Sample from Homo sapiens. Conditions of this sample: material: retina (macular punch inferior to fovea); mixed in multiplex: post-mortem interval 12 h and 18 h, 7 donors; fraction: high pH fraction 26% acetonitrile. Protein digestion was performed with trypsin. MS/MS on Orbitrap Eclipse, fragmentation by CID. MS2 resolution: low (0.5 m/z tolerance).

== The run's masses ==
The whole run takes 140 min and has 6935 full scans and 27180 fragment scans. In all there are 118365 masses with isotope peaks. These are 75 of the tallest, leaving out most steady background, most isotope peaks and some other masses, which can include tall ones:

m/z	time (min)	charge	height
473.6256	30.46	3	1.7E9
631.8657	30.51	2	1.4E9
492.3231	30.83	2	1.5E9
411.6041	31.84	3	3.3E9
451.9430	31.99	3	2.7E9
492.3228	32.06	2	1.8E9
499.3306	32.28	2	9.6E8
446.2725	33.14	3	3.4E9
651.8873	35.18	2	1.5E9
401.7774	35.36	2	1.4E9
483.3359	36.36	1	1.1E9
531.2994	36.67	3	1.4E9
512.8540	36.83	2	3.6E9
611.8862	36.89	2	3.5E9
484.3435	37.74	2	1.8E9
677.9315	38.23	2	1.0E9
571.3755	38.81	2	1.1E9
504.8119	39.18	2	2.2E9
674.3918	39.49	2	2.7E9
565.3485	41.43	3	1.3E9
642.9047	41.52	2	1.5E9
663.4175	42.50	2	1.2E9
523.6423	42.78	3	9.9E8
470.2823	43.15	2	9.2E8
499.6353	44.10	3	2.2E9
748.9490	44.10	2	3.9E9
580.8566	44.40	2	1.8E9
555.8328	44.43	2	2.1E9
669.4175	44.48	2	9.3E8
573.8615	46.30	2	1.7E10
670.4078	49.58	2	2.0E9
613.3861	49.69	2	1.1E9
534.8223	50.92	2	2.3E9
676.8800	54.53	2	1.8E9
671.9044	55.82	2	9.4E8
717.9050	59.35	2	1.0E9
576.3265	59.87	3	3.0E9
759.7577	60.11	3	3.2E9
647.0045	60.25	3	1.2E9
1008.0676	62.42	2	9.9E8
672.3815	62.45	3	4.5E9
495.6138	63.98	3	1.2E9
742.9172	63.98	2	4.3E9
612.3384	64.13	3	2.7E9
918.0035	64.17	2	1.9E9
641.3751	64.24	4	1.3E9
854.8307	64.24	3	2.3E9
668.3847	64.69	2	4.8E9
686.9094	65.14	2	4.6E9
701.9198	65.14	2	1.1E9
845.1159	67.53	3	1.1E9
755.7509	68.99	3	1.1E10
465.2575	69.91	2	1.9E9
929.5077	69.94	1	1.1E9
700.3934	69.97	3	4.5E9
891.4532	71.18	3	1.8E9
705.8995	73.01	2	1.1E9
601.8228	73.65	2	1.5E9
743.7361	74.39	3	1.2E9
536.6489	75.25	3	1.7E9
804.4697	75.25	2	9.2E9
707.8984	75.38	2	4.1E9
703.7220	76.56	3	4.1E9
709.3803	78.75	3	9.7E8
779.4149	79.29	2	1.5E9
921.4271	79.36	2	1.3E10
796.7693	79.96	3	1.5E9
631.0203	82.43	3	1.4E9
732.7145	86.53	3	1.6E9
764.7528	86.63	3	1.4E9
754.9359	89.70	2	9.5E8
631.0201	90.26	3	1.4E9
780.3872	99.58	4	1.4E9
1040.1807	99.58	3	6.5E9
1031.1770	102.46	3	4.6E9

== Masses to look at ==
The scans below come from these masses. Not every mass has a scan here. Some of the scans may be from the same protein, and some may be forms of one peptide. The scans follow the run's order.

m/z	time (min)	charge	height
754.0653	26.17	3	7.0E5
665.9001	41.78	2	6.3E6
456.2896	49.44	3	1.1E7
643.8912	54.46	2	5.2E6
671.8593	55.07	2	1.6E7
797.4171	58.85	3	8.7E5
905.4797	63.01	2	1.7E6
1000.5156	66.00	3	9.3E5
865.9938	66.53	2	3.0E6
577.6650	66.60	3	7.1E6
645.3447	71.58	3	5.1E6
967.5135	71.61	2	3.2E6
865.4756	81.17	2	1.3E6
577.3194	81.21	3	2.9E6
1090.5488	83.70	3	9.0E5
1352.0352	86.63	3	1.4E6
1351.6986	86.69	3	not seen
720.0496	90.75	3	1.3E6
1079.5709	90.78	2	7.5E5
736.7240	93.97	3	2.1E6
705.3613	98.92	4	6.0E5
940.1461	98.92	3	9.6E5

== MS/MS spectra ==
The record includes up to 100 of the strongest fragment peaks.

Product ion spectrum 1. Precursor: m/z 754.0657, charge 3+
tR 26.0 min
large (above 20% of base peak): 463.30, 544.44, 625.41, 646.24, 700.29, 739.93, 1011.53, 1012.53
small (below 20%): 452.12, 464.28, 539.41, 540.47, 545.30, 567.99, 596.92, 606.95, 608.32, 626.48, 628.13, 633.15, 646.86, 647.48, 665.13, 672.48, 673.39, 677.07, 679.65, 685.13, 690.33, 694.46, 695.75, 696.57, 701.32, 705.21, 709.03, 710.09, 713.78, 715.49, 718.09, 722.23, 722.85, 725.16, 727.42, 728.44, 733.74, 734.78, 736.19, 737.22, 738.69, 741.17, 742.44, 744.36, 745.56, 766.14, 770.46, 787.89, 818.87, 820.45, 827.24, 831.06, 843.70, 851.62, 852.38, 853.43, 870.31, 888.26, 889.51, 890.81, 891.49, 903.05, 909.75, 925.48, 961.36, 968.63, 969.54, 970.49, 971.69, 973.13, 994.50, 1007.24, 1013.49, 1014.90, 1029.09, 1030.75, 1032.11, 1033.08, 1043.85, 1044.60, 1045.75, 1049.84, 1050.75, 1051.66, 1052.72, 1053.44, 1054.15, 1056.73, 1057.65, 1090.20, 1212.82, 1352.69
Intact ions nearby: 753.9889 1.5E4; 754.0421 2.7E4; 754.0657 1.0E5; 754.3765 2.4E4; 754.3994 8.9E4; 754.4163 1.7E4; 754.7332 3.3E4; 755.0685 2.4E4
Interpretation: no peptide assigned

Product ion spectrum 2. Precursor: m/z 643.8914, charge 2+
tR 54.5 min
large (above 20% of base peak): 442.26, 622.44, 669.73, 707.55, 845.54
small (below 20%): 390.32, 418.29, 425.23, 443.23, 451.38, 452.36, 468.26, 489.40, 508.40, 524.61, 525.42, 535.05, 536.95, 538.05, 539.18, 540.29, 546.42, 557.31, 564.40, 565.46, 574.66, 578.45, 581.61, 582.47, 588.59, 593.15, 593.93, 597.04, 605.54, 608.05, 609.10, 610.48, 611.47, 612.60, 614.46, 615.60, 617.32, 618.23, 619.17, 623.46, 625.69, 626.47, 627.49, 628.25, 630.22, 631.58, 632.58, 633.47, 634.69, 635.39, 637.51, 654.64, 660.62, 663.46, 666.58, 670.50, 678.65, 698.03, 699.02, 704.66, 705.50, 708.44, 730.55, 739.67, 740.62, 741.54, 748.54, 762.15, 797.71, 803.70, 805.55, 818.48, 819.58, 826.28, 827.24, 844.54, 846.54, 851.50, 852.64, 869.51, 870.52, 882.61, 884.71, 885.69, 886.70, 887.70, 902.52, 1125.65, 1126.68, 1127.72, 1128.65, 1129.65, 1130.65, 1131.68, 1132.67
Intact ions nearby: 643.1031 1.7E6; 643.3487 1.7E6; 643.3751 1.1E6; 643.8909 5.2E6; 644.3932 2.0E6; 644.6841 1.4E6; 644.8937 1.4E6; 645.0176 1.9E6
Interpretation: [TMTpro]-IQALN[Deamidated]GPLR
Assignment confidence: 99%
Other candidates: -
Peak assignments:
ion	m/z
a1	390.32
b1	418.29
y4-NH3	425.23
y4	442.26
y4 iso1	443.23
b2	546.42
y5	557.31
b3	617.32
b3 iso1	618.23
b4	730.55
b5	845.54
b5 iso1	846.54
y8	869.51
y8 iso1	870.52
b6	902.52

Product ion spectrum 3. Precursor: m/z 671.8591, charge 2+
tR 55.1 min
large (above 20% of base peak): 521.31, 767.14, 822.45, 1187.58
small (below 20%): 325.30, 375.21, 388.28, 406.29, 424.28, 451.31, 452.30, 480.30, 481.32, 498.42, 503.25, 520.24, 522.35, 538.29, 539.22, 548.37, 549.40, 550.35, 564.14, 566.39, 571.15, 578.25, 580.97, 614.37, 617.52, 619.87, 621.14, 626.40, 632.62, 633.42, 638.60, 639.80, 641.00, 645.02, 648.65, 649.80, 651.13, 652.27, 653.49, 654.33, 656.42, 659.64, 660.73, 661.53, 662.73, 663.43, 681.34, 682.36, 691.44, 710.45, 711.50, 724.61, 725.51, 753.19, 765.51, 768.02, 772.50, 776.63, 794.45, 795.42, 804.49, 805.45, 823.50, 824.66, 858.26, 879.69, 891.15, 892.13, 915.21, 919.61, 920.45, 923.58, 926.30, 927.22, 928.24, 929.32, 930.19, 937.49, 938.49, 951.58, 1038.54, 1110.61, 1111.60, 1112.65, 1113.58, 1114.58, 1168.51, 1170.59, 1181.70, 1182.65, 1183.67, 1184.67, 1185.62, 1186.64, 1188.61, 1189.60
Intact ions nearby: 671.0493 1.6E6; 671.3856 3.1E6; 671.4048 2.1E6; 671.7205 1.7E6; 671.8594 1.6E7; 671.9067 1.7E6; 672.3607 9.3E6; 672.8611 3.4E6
Interpretation: [TMTpro]-TN[Deamidated]GILFC[Carbamidomethyl]GR
Assignment confidence: 99%
Other candidates: -
Peak assignments:
ion	m/z
b1	406.29
b2	521.31
b2 iso1	522.35
y4	539.22
b3	578.25
parent-H2O^2	662.73
b4	691.44
b5	804.49
y7	822.45
y7 iso1	823.50
y8	937.49
y8 iso1	938.49
b6	951.58
b7	1111.60
b7 iso1	1112.65

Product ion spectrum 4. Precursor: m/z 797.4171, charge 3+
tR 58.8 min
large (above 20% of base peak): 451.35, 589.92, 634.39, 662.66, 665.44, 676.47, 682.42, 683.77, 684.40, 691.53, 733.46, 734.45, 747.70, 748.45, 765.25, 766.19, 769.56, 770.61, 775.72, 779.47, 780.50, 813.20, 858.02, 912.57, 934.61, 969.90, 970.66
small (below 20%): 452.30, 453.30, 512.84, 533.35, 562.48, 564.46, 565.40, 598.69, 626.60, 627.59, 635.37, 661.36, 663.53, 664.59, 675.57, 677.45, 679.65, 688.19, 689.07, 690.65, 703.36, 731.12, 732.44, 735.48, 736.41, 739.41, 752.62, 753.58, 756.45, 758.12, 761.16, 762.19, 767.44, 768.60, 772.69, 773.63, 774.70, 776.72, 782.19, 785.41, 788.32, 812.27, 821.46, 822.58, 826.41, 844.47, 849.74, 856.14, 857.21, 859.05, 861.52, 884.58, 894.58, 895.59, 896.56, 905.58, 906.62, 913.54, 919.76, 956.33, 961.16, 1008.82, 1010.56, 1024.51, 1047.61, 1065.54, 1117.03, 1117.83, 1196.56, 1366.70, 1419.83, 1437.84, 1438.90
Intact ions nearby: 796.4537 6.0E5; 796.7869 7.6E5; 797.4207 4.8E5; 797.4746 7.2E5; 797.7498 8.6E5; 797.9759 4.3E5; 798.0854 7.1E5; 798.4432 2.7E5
Interpretation: [TMTpro]-MEEAC[Carbamidomethyl]GTIAVYQGPQK[TMTpro]
Assignment confidence: 99%
Other candidates: -
Peak assignments:
ion	m/z
y1	451.35
y1 iso1	452.30
b9^2	634.39
y3	676.47
y3 iso1	677.45
b10^2	683.77
y4	733.46
y4 iso1	734.45
b4 or b11^2	765.25
b13^2	858.02
y5	861.52
y6	1024.51
b8	1196.56
b10	1366.70

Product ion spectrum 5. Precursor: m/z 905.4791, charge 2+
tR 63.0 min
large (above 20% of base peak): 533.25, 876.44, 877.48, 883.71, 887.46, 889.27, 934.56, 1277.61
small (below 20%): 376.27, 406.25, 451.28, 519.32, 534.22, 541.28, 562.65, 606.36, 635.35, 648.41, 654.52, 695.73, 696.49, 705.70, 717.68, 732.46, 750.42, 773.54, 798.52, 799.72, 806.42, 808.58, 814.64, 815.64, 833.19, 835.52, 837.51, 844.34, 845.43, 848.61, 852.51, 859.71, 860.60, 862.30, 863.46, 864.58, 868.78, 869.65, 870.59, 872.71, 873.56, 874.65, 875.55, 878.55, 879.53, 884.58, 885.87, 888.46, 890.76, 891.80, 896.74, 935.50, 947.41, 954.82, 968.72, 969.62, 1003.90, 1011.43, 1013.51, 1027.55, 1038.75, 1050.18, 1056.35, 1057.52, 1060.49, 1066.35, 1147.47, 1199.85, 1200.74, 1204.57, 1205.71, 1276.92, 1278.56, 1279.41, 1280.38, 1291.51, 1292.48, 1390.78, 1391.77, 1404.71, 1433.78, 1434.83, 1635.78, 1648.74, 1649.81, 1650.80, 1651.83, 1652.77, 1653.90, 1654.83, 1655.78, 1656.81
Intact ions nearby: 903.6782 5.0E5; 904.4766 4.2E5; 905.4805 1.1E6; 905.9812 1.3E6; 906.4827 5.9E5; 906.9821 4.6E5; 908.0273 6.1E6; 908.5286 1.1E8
Interpretation: [TMTpro]-TLSGSIAPMDVC[Carbamidomethyl]VR
Assignment confidence: 99%
Other candidates: -
Peak assignments:
ion	m/z
b1	406.25
b2	519.32
y4	533.25
y4 iso1	534.22
b3	606.36
a4	635.35
y5	648.41
b5-H2O	732.46
b5	750.42
a6	835.52
b6-H2O	845.43
b6	863.46
b6 iso1	864.58
y7	876.44
parent-H2O^2	896.74
b7	934.56
b7 iso1	935.50
y8	947.41
b8-H2O	1013.51
y9	1060.49
y10	1147.47
y11	1204.57
y11 iso1	1205.71
b10	1277.61
b10 iso1	1278.56
y12	1291.51
y12 iso1	1292.48
y13	1404.71
b13	1635.78

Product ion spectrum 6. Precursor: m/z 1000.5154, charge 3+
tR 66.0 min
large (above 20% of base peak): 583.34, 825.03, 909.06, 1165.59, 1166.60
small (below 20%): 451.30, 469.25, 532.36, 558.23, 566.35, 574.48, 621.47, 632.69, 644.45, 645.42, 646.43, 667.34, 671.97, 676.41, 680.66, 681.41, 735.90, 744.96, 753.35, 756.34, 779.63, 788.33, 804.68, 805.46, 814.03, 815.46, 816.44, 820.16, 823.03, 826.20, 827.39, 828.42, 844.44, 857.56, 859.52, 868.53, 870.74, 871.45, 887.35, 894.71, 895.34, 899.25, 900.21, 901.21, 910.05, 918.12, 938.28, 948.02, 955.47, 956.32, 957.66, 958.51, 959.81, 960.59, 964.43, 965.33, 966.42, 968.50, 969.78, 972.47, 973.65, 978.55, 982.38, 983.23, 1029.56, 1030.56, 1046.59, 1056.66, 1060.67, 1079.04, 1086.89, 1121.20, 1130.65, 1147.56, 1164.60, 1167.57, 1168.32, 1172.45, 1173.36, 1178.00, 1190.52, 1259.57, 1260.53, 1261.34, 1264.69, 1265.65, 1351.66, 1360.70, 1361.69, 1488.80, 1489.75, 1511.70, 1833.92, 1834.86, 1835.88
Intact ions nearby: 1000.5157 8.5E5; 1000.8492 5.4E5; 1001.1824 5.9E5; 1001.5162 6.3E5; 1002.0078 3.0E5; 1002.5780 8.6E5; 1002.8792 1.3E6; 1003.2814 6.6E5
Interpretation: [TMTpro]-LNIPDTATETQC[Carbamidomethyl]SVPIQC[Carbamidomethyl]TDK[TMTpro]
Assignment confidence: 99%
Other candidates: -
Peak assignments:
ion	m/z
y1	451.30
b2	532.36
y2	566.35
y7^2	583.34
b3	645.42
b3 iso1	646.43
y3	667.34
y9^2	676.41
b11-H2O^2	735.90
b11^2	744.96
y10^2	756.34
b12^2	825.03
y4	827.39
y4 iso1	828.42
b5	857.56
b13^2	868.53
b14-H2O^2	909.06
b14^2	918.12
y5	955.47
y5 iso1	956.32
b15^2	966.42
b7	1029.56
b7 iso1	1030.56
b8	1130.65
y7-H2O	1147.56
y7	1165.59
y7 iso1	1166.60
y18^2	1178.00
b9	1259.57
b9 iso1	1260.53
y8	1264.69
y8 iso1	1265.65
y9	1351.66
b10	1360.70
b10 iso1	1361.69
b11	1488.80
b11 iso1	1489.75
y10	1511.70
b14	1834.86
b14 iso1	1835.88

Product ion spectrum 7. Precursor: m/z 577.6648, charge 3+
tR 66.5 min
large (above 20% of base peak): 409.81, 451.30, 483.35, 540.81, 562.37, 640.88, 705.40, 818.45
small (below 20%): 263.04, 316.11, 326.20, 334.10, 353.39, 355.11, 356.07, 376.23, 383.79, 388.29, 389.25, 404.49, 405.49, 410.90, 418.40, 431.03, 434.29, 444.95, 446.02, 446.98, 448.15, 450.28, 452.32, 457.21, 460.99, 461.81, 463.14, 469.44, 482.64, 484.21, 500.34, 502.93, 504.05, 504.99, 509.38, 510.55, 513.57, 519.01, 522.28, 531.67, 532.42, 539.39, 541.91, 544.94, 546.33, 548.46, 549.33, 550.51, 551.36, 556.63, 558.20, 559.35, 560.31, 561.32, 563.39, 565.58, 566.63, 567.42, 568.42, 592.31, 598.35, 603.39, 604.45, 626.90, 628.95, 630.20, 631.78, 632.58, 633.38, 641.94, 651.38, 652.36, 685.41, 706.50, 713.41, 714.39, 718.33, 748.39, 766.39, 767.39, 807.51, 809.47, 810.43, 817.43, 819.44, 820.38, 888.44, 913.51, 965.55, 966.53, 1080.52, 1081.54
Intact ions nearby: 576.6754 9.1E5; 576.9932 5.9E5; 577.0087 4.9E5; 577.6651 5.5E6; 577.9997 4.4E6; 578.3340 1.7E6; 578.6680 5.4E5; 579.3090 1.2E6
Interpretation: [TMTpro]-ESALLFDAEK[TMTpro]
Assignment confidence: 99%
Other candidates: -
Peak assignments:
ion	m/z
b5^2	409.81
y5-H2O^2	448.15
y1	451.30
y1 iso1	452.32
y5^2	457.21
b6^2	483.35
b7^2	540.81
y2-H2O	562.37
b3	592.31
y3-H2O	633.38
b9^2	640.88
y3	651.38
y3 iso1	652.36
b4	705.40
b4 iso1	706.50
y4-H2O	748.39
y4	766.39
y4 iso1	767.39
b5	818.45
b5 iso1	819.44
y5	913.51
b6	965.55
b6 iso1	966.53
b7	1080.52
b7 iso1	1081.54

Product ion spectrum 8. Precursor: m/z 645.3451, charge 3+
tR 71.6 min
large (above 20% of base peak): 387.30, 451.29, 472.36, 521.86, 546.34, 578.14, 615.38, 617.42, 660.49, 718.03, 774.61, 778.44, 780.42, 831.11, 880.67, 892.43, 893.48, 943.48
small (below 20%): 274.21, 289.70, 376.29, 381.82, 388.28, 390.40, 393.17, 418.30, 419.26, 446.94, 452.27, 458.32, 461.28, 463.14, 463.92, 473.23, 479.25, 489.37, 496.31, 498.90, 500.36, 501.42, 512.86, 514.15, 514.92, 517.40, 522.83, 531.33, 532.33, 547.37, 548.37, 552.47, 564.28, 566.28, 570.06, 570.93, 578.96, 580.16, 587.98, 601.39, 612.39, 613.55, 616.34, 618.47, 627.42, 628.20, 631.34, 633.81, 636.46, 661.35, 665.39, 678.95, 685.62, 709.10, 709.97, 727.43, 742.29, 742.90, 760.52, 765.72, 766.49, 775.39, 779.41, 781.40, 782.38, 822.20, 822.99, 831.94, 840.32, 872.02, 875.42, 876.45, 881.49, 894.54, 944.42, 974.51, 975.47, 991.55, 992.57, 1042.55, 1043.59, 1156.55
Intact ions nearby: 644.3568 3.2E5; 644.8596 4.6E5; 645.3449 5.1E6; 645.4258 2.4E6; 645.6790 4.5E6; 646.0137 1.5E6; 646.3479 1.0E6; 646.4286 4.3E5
Interpretation: [TMTpro]-SSVSDYVNYDIIVR
Assignment confidence: 99%
Other candidates: -
Peak assignments:
ion	m/z
y2	274.21
y3	387.30
y3 iso1	388.28
y7^2	446.94
a2	451.29
b2-H2O	461.28
b6^2	472.36
b2	479.25
y8^2	496.31
y4	500.36
y4 iso1	501.42
b7-H2O^2	512.86
b7^2	521.86
y9^2	578.14
y5	615.38
y5 iso1	616.34
b9^2	660.49
b4	665.39
y11^2	678.95
b10^2	718.03
b11^2	774.61
y6	778.44
y6 iso1	779.41
b5	780.42
b5 iso1	781.40
b12^2	831.11
y7-NH3	875.42
y7-NH3 iso1	876.45
b13^2	880.67
y7	892.43
y7 iso1	893.48
b6	943.48
b6 iso1	944.42
y8	991.55
y8 iso1	992.57
b7	1042.55
b7 iso1	1043.59
b8	1156.55

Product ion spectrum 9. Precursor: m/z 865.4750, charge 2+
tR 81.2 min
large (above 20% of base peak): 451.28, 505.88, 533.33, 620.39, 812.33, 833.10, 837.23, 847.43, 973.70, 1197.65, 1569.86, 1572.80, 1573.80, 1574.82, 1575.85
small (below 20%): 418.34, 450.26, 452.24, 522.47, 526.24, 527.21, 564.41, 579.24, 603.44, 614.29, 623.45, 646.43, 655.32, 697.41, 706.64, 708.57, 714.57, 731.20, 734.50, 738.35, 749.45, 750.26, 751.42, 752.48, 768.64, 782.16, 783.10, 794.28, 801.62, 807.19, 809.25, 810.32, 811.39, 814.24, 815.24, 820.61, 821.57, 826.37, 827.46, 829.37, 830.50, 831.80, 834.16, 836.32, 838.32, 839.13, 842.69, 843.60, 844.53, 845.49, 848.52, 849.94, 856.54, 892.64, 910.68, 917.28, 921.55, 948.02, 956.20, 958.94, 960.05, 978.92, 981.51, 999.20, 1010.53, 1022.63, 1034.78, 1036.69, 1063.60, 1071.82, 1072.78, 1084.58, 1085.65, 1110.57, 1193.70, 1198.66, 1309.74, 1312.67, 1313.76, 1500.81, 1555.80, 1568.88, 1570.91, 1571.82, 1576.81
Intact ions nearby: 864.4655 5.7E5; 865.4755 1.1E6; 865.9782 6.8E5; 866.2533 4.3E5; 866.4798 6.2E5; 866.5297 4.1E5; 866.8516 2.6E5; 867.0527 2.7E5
Interpretation: [TMTpro]-LDLYTAEQAFVR
Assignment confidence: 99%
Other candidates: -
Peak assignments:
ion	m/z
b1	418.34
b2	533.33
y5	620.39
b3	646.43
y6	749.45
parent-H2O^2	856.54
b5	910.68
y8	921.55
b6	981.51
y9	1084.58
y9 iso1	1085.65
b7	1110.57
y10	1197.65
y10 iso1	1198.66
b9	1309.74
y11	1312.67
y11 iso1	1313.76
b11	1555.80

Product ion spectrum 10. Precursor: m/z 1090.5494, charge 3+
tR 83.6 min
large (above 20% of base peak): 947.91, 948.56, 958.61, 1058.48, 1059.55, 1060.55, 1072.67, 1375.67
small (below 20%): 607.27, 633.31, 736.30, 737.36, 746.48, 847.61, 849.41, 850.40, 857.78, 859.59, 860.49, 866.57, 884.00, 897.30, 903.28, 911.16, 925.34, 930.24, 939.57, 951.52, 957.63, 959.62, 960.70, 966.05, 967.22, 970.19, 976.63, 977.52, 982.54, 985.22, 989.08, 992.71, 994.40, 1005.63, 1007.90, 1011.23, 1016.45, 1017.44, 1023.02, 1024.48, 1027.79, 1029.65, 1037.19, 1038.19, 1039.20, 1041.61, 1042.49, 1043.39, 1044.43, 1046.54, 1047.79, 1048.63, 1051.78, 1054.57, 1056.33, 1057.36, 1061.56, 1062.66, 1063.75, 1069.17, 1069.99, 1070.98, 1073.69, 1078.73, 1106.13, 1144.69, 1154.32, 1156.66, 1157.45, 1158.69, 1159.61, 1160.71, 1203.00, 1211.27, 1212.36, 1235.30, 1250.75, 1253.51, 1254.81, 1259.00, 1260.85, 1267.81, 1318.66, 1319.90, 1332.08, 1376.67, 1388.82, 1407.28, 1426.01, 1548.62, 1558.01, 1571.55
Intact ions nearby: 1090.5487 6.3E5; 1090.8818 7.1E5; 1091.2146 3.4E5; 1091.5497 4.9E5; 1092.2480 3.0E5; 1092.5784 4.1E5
Interpretation: [TMTpro]-SQLLLVNSTQDNNYGC[Carbamidomethyl]VPLLEDSETR
Assignment confidence: 99%
Other candidates: -
Peak assignments:
ion	m/z
y5	607.27
b3	633.31
y6	736.30
y6 iso1	737.36
b4	746.48
y7	849.41
y7 iso1	850.40
b5	859.59
b5 iso1	860.49
b13^2	866.57
y15^2	884.00
b14^2	947.91
b6	958.61
b6 iso1	959.62
b15^2	976.63
y9-H2O	1041.61
y18^2 or b16^2	1056.33
y9	1059.55
y9 iso1	1060.55
b7	1072.67
b7 iso1	1073.69
b17^2	1106.13
y20^2	1156.66
y10	1158.69
b19^2	1211.27
b9	1260.85
b20^2	1267.81
y11	1318.66
y12	1375.67
y12 iso1	1376.67
b10	1388.82

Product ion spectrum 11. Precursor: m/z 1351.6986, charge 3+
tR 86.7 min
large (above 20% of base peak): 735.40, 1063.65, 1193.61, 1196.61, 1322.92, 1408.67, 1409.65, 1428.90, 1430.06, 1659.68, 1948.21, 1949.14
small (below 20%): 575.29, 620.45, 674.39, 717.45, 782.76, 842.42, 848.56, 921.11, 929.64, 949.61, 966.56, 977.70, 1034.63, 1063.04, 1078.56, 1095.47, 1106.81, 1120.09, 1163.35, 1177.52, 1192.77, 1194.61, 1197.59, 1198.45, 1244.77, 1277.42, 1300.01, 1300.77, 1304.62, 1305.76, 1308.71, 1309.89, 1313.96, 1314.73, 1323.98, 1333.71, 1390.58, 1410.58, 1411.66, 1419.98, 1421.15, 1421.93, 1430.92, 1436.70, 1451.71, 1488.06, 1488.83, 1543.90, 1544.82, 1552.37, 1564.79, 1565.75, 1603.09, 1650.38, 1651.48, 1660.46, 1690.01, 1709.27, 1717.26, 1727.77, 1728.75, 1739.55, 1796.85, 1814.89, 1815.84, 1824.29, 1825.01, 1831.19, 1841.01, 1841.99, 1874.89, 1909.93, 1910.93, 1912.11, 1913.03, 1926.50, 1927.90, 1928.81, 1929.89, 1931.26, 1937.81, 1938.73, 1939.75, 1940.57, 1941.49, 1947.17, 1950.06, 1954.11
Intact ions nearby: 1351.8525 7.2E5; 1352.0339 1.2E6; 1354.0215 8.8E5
Interpretation: [TMTpro]-TTIDLTEDENQYSIGNLK[TMTpro]PDTEYEVSLISR at M+1
Assignment confidence: 90%
Other candidates: -
Peak assignments:
ion	m/z
y5	575.29
b3	620.45
y6	674.39
b4-H2O	717.45
b4	735.40
b5	848.56
y13^2	921.11
b6	949.61
y8	966.56
y14^2	977.70
y15^2	1034.63
y16^2	1063.04
b7	1078.56
y9	1095.47
y18^2	1163.35
b8	1193.61
b8 iso1	1194.61
y10	1196.61
y10 iso1	1197.59
y19^2	1244.77
b9-H2O	1304.62
y20^2	1308.71
b18^2	1322.92
y12-H2O	1390.58
y12	1408.67
y12 iso1	1409.65
b20^2	1428.90
b10	1436.70
y24^2	1552.37
b11	1564.79
b11 iso1	1565.75
y26^2	1659.68
b24^2	1690.01
b12	1727.77
b12 iso1	1728.75
b25^2	1739.55
b13-H2O	1796.85
b13	1814.89
b13 iso1	1815.84
y29^2	1824.29
y13	1841.01
y13 iso1	1841.99
b14-H2O	1909.93
b14	1927.90
b14 iso1	1928.81
b29^2	1939.75
y14	1954.11

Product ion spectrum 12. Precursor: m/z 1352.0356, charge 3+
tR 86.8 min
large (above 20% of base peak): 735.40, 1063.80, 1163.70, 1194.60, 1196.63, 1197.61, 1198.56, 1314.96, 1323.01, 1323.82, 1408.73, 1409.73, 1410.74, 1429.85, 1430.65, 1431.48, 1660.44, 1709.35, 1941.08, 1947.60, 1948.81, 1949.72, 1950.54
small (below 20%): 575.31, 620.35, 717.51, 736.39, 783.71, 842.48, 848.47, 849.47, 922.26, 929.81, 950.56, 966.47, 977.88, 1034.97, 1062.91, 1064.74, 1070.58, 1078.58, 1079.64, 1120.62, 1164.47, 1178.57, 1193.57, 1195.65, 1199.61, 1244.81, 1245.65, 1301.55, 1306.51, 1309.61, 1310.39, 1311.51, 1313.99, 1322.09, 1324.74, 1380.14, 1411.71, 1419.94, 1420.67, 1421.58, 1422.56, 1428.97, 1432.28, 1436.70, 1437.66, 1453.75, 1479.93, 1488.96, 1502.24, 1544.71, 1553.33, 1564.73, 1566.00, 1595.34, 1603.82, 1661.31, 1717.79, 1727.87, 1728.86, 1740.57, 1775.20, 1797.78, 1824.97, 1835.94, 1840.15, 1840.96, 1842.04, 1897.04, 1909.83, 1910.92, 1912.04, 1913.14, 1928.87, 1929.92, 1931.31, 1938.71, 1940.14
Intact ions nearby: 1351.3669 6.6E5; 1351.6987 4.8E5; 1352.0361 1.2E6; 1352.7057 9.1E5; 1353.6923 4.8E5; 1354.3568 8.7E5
Interpretation: [TMTpro]-TTIDLTEDEN[Deamidated]QYSIGNLK[TMTpro]PDTEYEVSLISR at M+1
Assignment confidence: 30%
Other candidates: [TMTpro]-TTIDLTEDENQYSIGN[Deamidated]LK[TMTpro]PDTEYEVSLISR at M+1 (25%); [TMTpro]-TTIDLTEDENQYSIGNLK[TMTpro]PDTEYEVSLISR at M+2 (25%); [TMTpro]-TTIDLTEDENQ[Deamidated]YSIGNLK[TMTpro]PDTEYEVSLISR at M+1 (10%)
Either deamidation, or the instrument picked a heavier isotope.
Peak assignments under the best match:
ion	m/z
y5	575.31
b3	620.35
b4-H2O	717.51
b4	735.40
b4 iso1	736.39
b5	848.47
y8	966.47
y15^2	1034.97
b7	1078.58
b7 iso1	1079.64
y10-H2O	1178.57
b8	1193.57
y10	1196.63
y10 iso1	1197.61
y19^2	1244.81
y11	1311.51
y12	1408.73
a10	1409.73
b10	1437.66
y27^2	1717.79
b12	1728.86
b13-H2O	1797.78
b27^2	1840.15
b14	1928.87
b14 iso1	1929.92
b29^2	1940.14

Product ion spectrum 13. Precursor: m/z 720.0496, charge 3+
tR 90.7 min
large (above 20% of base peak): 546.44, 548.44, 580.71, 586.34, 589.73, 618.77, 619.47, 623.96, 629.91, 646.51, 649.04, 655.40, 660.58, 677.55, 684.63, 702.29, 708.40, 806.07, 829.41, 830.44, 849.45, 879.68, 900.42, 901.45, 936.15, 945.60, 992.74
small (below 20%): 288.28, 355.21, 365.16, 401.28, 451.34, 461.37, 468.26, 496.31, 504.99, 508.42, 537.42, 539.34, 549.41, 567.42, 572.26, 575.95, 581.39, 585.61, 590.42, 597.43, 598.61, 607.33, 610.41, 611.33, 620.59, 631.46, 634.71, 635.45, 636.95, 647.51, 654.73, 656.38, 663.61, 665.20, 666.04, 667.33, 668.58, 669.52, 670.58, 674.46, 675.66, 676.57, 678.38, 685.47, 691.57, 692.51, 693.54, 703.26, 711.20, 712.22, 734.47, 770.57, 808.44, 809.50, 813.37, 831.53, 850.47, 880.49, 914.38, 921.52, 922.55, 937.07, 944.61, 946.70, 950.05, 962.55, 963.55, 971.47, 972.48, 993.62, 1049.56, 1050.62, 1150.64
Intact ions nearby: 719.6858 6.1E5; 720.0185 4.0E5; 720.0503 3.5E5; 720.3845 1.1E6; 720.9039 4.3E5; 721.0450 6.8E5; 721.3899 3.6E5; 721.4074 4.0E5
Interpretation: [TMTpro]-EYPNLSTSLDDAFLLR
Assignment confidence: 99%
Other candidates: -
Peak assignments:
ion	m/z
y2	288.28
y3	401.28
y4	548.44
y4 iso1	549.41
y10^2	575.95
b2	597.43
y5	619.47
y5 iso1	620.59
b9-H2O^2	646.51
b9^2	655.40
y6	734.47
b11^2	770.57
b12^2	806.07
b4	808.44
y7	849.45
y7 iso1	850.47
b13^2	879.68
b5	921.52
b5 iso1	922.55
b14^2	936.15
y8	962.55
y8 iso1	963.55
b15^2	992.74
y9	1049.56
y9 iso1	1050.62
y10	1150.64

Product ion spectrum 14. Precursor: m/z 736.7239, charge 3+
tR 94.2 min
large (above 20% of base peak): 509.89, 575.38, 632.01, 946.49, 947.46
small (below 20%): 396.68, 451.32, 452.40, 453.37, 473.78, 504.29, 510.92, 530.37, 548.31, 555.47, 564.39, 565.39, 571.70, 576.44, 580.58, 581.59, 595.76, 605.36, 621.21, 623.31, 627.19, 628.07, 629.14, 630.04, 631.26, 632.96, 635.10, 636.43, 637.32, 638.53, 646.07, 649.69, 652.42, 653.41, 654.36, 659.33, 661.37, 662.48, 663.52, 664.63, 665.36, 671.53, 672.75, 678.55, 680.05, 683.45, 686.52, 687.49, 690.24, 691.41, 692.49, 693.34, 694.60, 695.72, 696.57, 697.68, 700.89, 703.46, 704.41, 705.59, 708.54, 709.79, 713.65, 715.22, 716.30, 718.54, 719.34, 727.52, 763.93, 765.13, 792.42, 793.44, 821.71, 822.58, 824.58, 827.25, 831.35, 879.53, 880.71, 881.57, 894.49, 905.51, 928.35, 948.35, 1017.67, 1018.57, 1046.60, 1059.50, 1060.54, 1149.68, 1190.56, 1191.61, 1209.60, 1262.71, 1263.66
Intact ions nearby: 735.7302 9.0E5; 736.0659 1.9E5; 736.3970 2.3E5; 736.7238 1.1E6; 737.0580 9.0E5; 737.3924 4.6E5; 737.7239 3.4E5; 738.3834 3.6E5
Interpretation: [TMTpro]-ELNMIIMLPDETTDLR
Assignment confidence: 99%
Other candidates: -
Peak assignments:
ion	m/z
b5^2	453.37
y8^2	473.78
y4	504.29
b6^2	509.89
b7^2	575.38
y5	605.36
b8^2	632.01
b3	661.37
b4	792.42
b5	905.51
y8	946.49
y8 iso1	947.46
b6	1018.57
y9	1059.50
y9 iso1	1060.54
b7	1149.68
y10	1190.56
y10 iso1	1191.61
b8	1262.71
b8 iso1	1263.66

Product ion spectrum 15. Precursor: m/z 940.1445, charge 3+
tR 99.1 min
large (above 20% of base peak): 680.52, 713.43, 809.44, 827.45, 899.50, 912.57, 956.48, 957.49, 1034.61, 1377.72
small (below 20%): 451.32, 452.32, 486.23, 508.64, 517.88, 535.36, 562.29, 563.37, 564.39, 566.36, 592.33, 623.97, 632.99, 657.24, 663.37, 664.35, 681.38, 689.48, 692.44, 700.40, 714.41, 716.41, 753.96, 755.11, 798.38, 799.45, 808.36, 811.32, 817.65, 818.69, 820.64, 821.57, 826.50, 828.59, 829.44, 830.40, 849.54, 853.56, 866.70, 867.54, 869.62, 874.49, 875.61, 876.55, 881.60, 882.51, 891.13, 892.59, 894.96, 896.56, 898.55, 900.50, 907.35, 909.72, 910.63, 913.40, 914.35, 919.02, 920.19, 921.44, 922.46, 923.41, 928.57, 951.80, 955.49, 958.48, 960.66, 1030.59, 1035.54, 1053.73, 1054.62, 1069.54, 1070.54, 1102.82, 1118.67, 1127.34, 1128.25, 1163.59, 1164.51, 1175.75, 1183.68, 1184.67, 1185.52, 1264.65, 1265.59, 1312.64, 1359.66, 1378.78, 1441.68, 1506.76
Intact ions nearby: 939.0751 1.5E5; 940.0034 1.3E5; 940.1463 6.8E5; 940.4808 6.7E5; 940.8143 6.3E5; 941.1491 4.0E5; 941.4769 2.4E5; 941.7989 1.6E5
Interpretation: [TMTpro]-C[Carbamidomethyl]VQQTIETIEENIGWM[Oxidation]DK[TMTpro]
Assignment confidence: 99%
Other candidates: -
Peak assignments:
ion	m/z
y1	451.32
y1 iso1	452.32
b2	564.39
y2	566.36
b8^2	632.99
b9-H2O^2	680.52
b9^2	689.48
b3	692.44
y3	713.43
y3 iso1	714.41
b10^2	753.96
b11-H2O^2	809.44
b11^2	818.69
b12^2	875.61
y4	899.50
y4 iso1	900.50
y5	956.48
y5 iso1	957.49
b14^2	960.66
b6	1034.61
b6 iso1	1035.54
b15^2	1053.73
y6	1069.54
y6 iso1	1070.54
b16^2	1127.34
b7	1163.59
b7 iso1	1164.51
y7	1183.68
b8	1264.65
b8 iso1	1265.59
y8	1312.64
b9	1377.72
b9 iso1	1378.78
y9	1441.68
b10	1506.76

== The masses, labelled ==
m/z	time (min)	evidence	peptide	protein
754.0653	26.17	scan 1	unassigned	-
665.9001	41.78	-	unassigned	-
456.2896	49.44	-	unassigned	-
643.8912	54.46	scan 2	[TMTpro]-IQALN[Deamidated]GPLR	TNC
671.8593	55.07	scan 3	[TMTpro]-TN[Deamidated]GILFC[Carbamidomethyl]GR	SERPINB6
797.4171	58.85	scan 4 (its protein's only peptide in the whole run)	[TMTpro]-MEEAC[Carbamidomethyl]GTIAVYQGPQK[TMTpro]	RASA2 (rests on one peptide)
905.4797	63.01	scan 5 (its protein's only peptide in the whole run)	[TMTpro]-TLSGSIAPMDVC[Carbamidomethyl]VR	AMDHD2 (rests on one peptide)
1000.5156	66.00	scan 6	[TMTpro]-LNIPDTATETQC[Carbamidomethyl]SVPIQC[Carbamidomethyl]TDK[TMTpro]	TANK
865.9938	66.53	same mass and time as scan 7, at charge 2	[TMTpro]-ESALLFDAEK[TMTpro]	ERAP1
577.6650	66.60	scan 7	[TMTpro]-ESALLFDAEK[TMTpro]	ERAP1
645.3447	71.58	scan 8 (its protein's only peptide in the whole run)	[TMTpro]-SSVSDYVNYDIIVR	S1PR1 (rests on one peptide)
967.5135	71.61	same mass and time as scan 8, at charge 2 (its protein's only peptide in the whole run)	[TMTpro]-SSVSDYVNYDIIVR	S1PR1 (rests on one peptide)
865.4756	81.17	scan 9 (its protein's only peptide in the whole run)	[TMTpro]-LDLYTAEQAFVR	WDR35 (rests on one peptide)
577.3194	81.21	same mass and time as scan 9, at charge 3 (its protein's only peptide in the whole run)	[TMTpro]-LDLYTAEQAFVR	WDR35 (rests on one peptide)
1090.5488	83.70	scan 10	[TMTpro]-SQLLLVNSTQDNNYGC[Carbamidomethyl]VPLLEDSETR	TANK
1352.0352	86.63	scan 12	[TMTpro]-TTIDLTEDEN[Deamidated]QYSIGNLK[TMTpro]PDTEYEVSLISR at M+1 (uncertain)	TNC
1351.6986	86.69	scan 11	[TMTpro]-TTIDLTEDENQYSIGNLK[TMTpro]PDTEYEVSLISR at M+1	TNC
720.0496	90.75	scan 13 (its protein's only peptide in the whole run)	[TMTpro]-EYPNLSTSLDDAFLLR	TTPAL (rests on one peptide)
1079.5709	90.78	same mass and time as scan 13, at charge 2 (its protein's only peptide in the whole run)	[TMTpro]-EYPNLSTSLDDAFLLR	TTPAL (rests on one peptide)
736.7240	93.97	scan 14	[TMTpro]-ELNMIIMLPDETTDLR	SERPINB6
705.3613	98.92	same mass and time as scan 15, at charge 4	[TMTpro]-C[Carbamidomethyl]VQQTIETIEENIGWM[Oxidation]DK[TMTpro]	ERAP1
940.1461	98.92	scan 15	[TMTpro]-C[Carbamidomethyl]VQQTIETIEENIGWM[Oxidation]DK[TMTpro]	ERAP1

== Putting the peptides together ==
- Scans 2, 11 and 12: 2 peptides of Tenascin (TNC, P24821). These scans cover residues 847-876 and 1955-1963 of its 2201 residues.
- Scans 3 and 14: 2 peptides of Serpin B6 (SERPINB6, P35237). These scans cover residues 227-242 and 364-372 of its 376 residues.
- Scans 6 and 10: 2 peptides of TRAF family member-associated NF-kappa-B activator (TANK, Q92844). These scans cover residues 60-85 and 166-186 of its 425 residues.
- Scans 7 and 15: 2 peptides of Endoplasmic reticulum aminopeptidase 1 (ERAP1, Q9NZ08). These scans cover residues 329-338 and 907-924 of its 941 residues.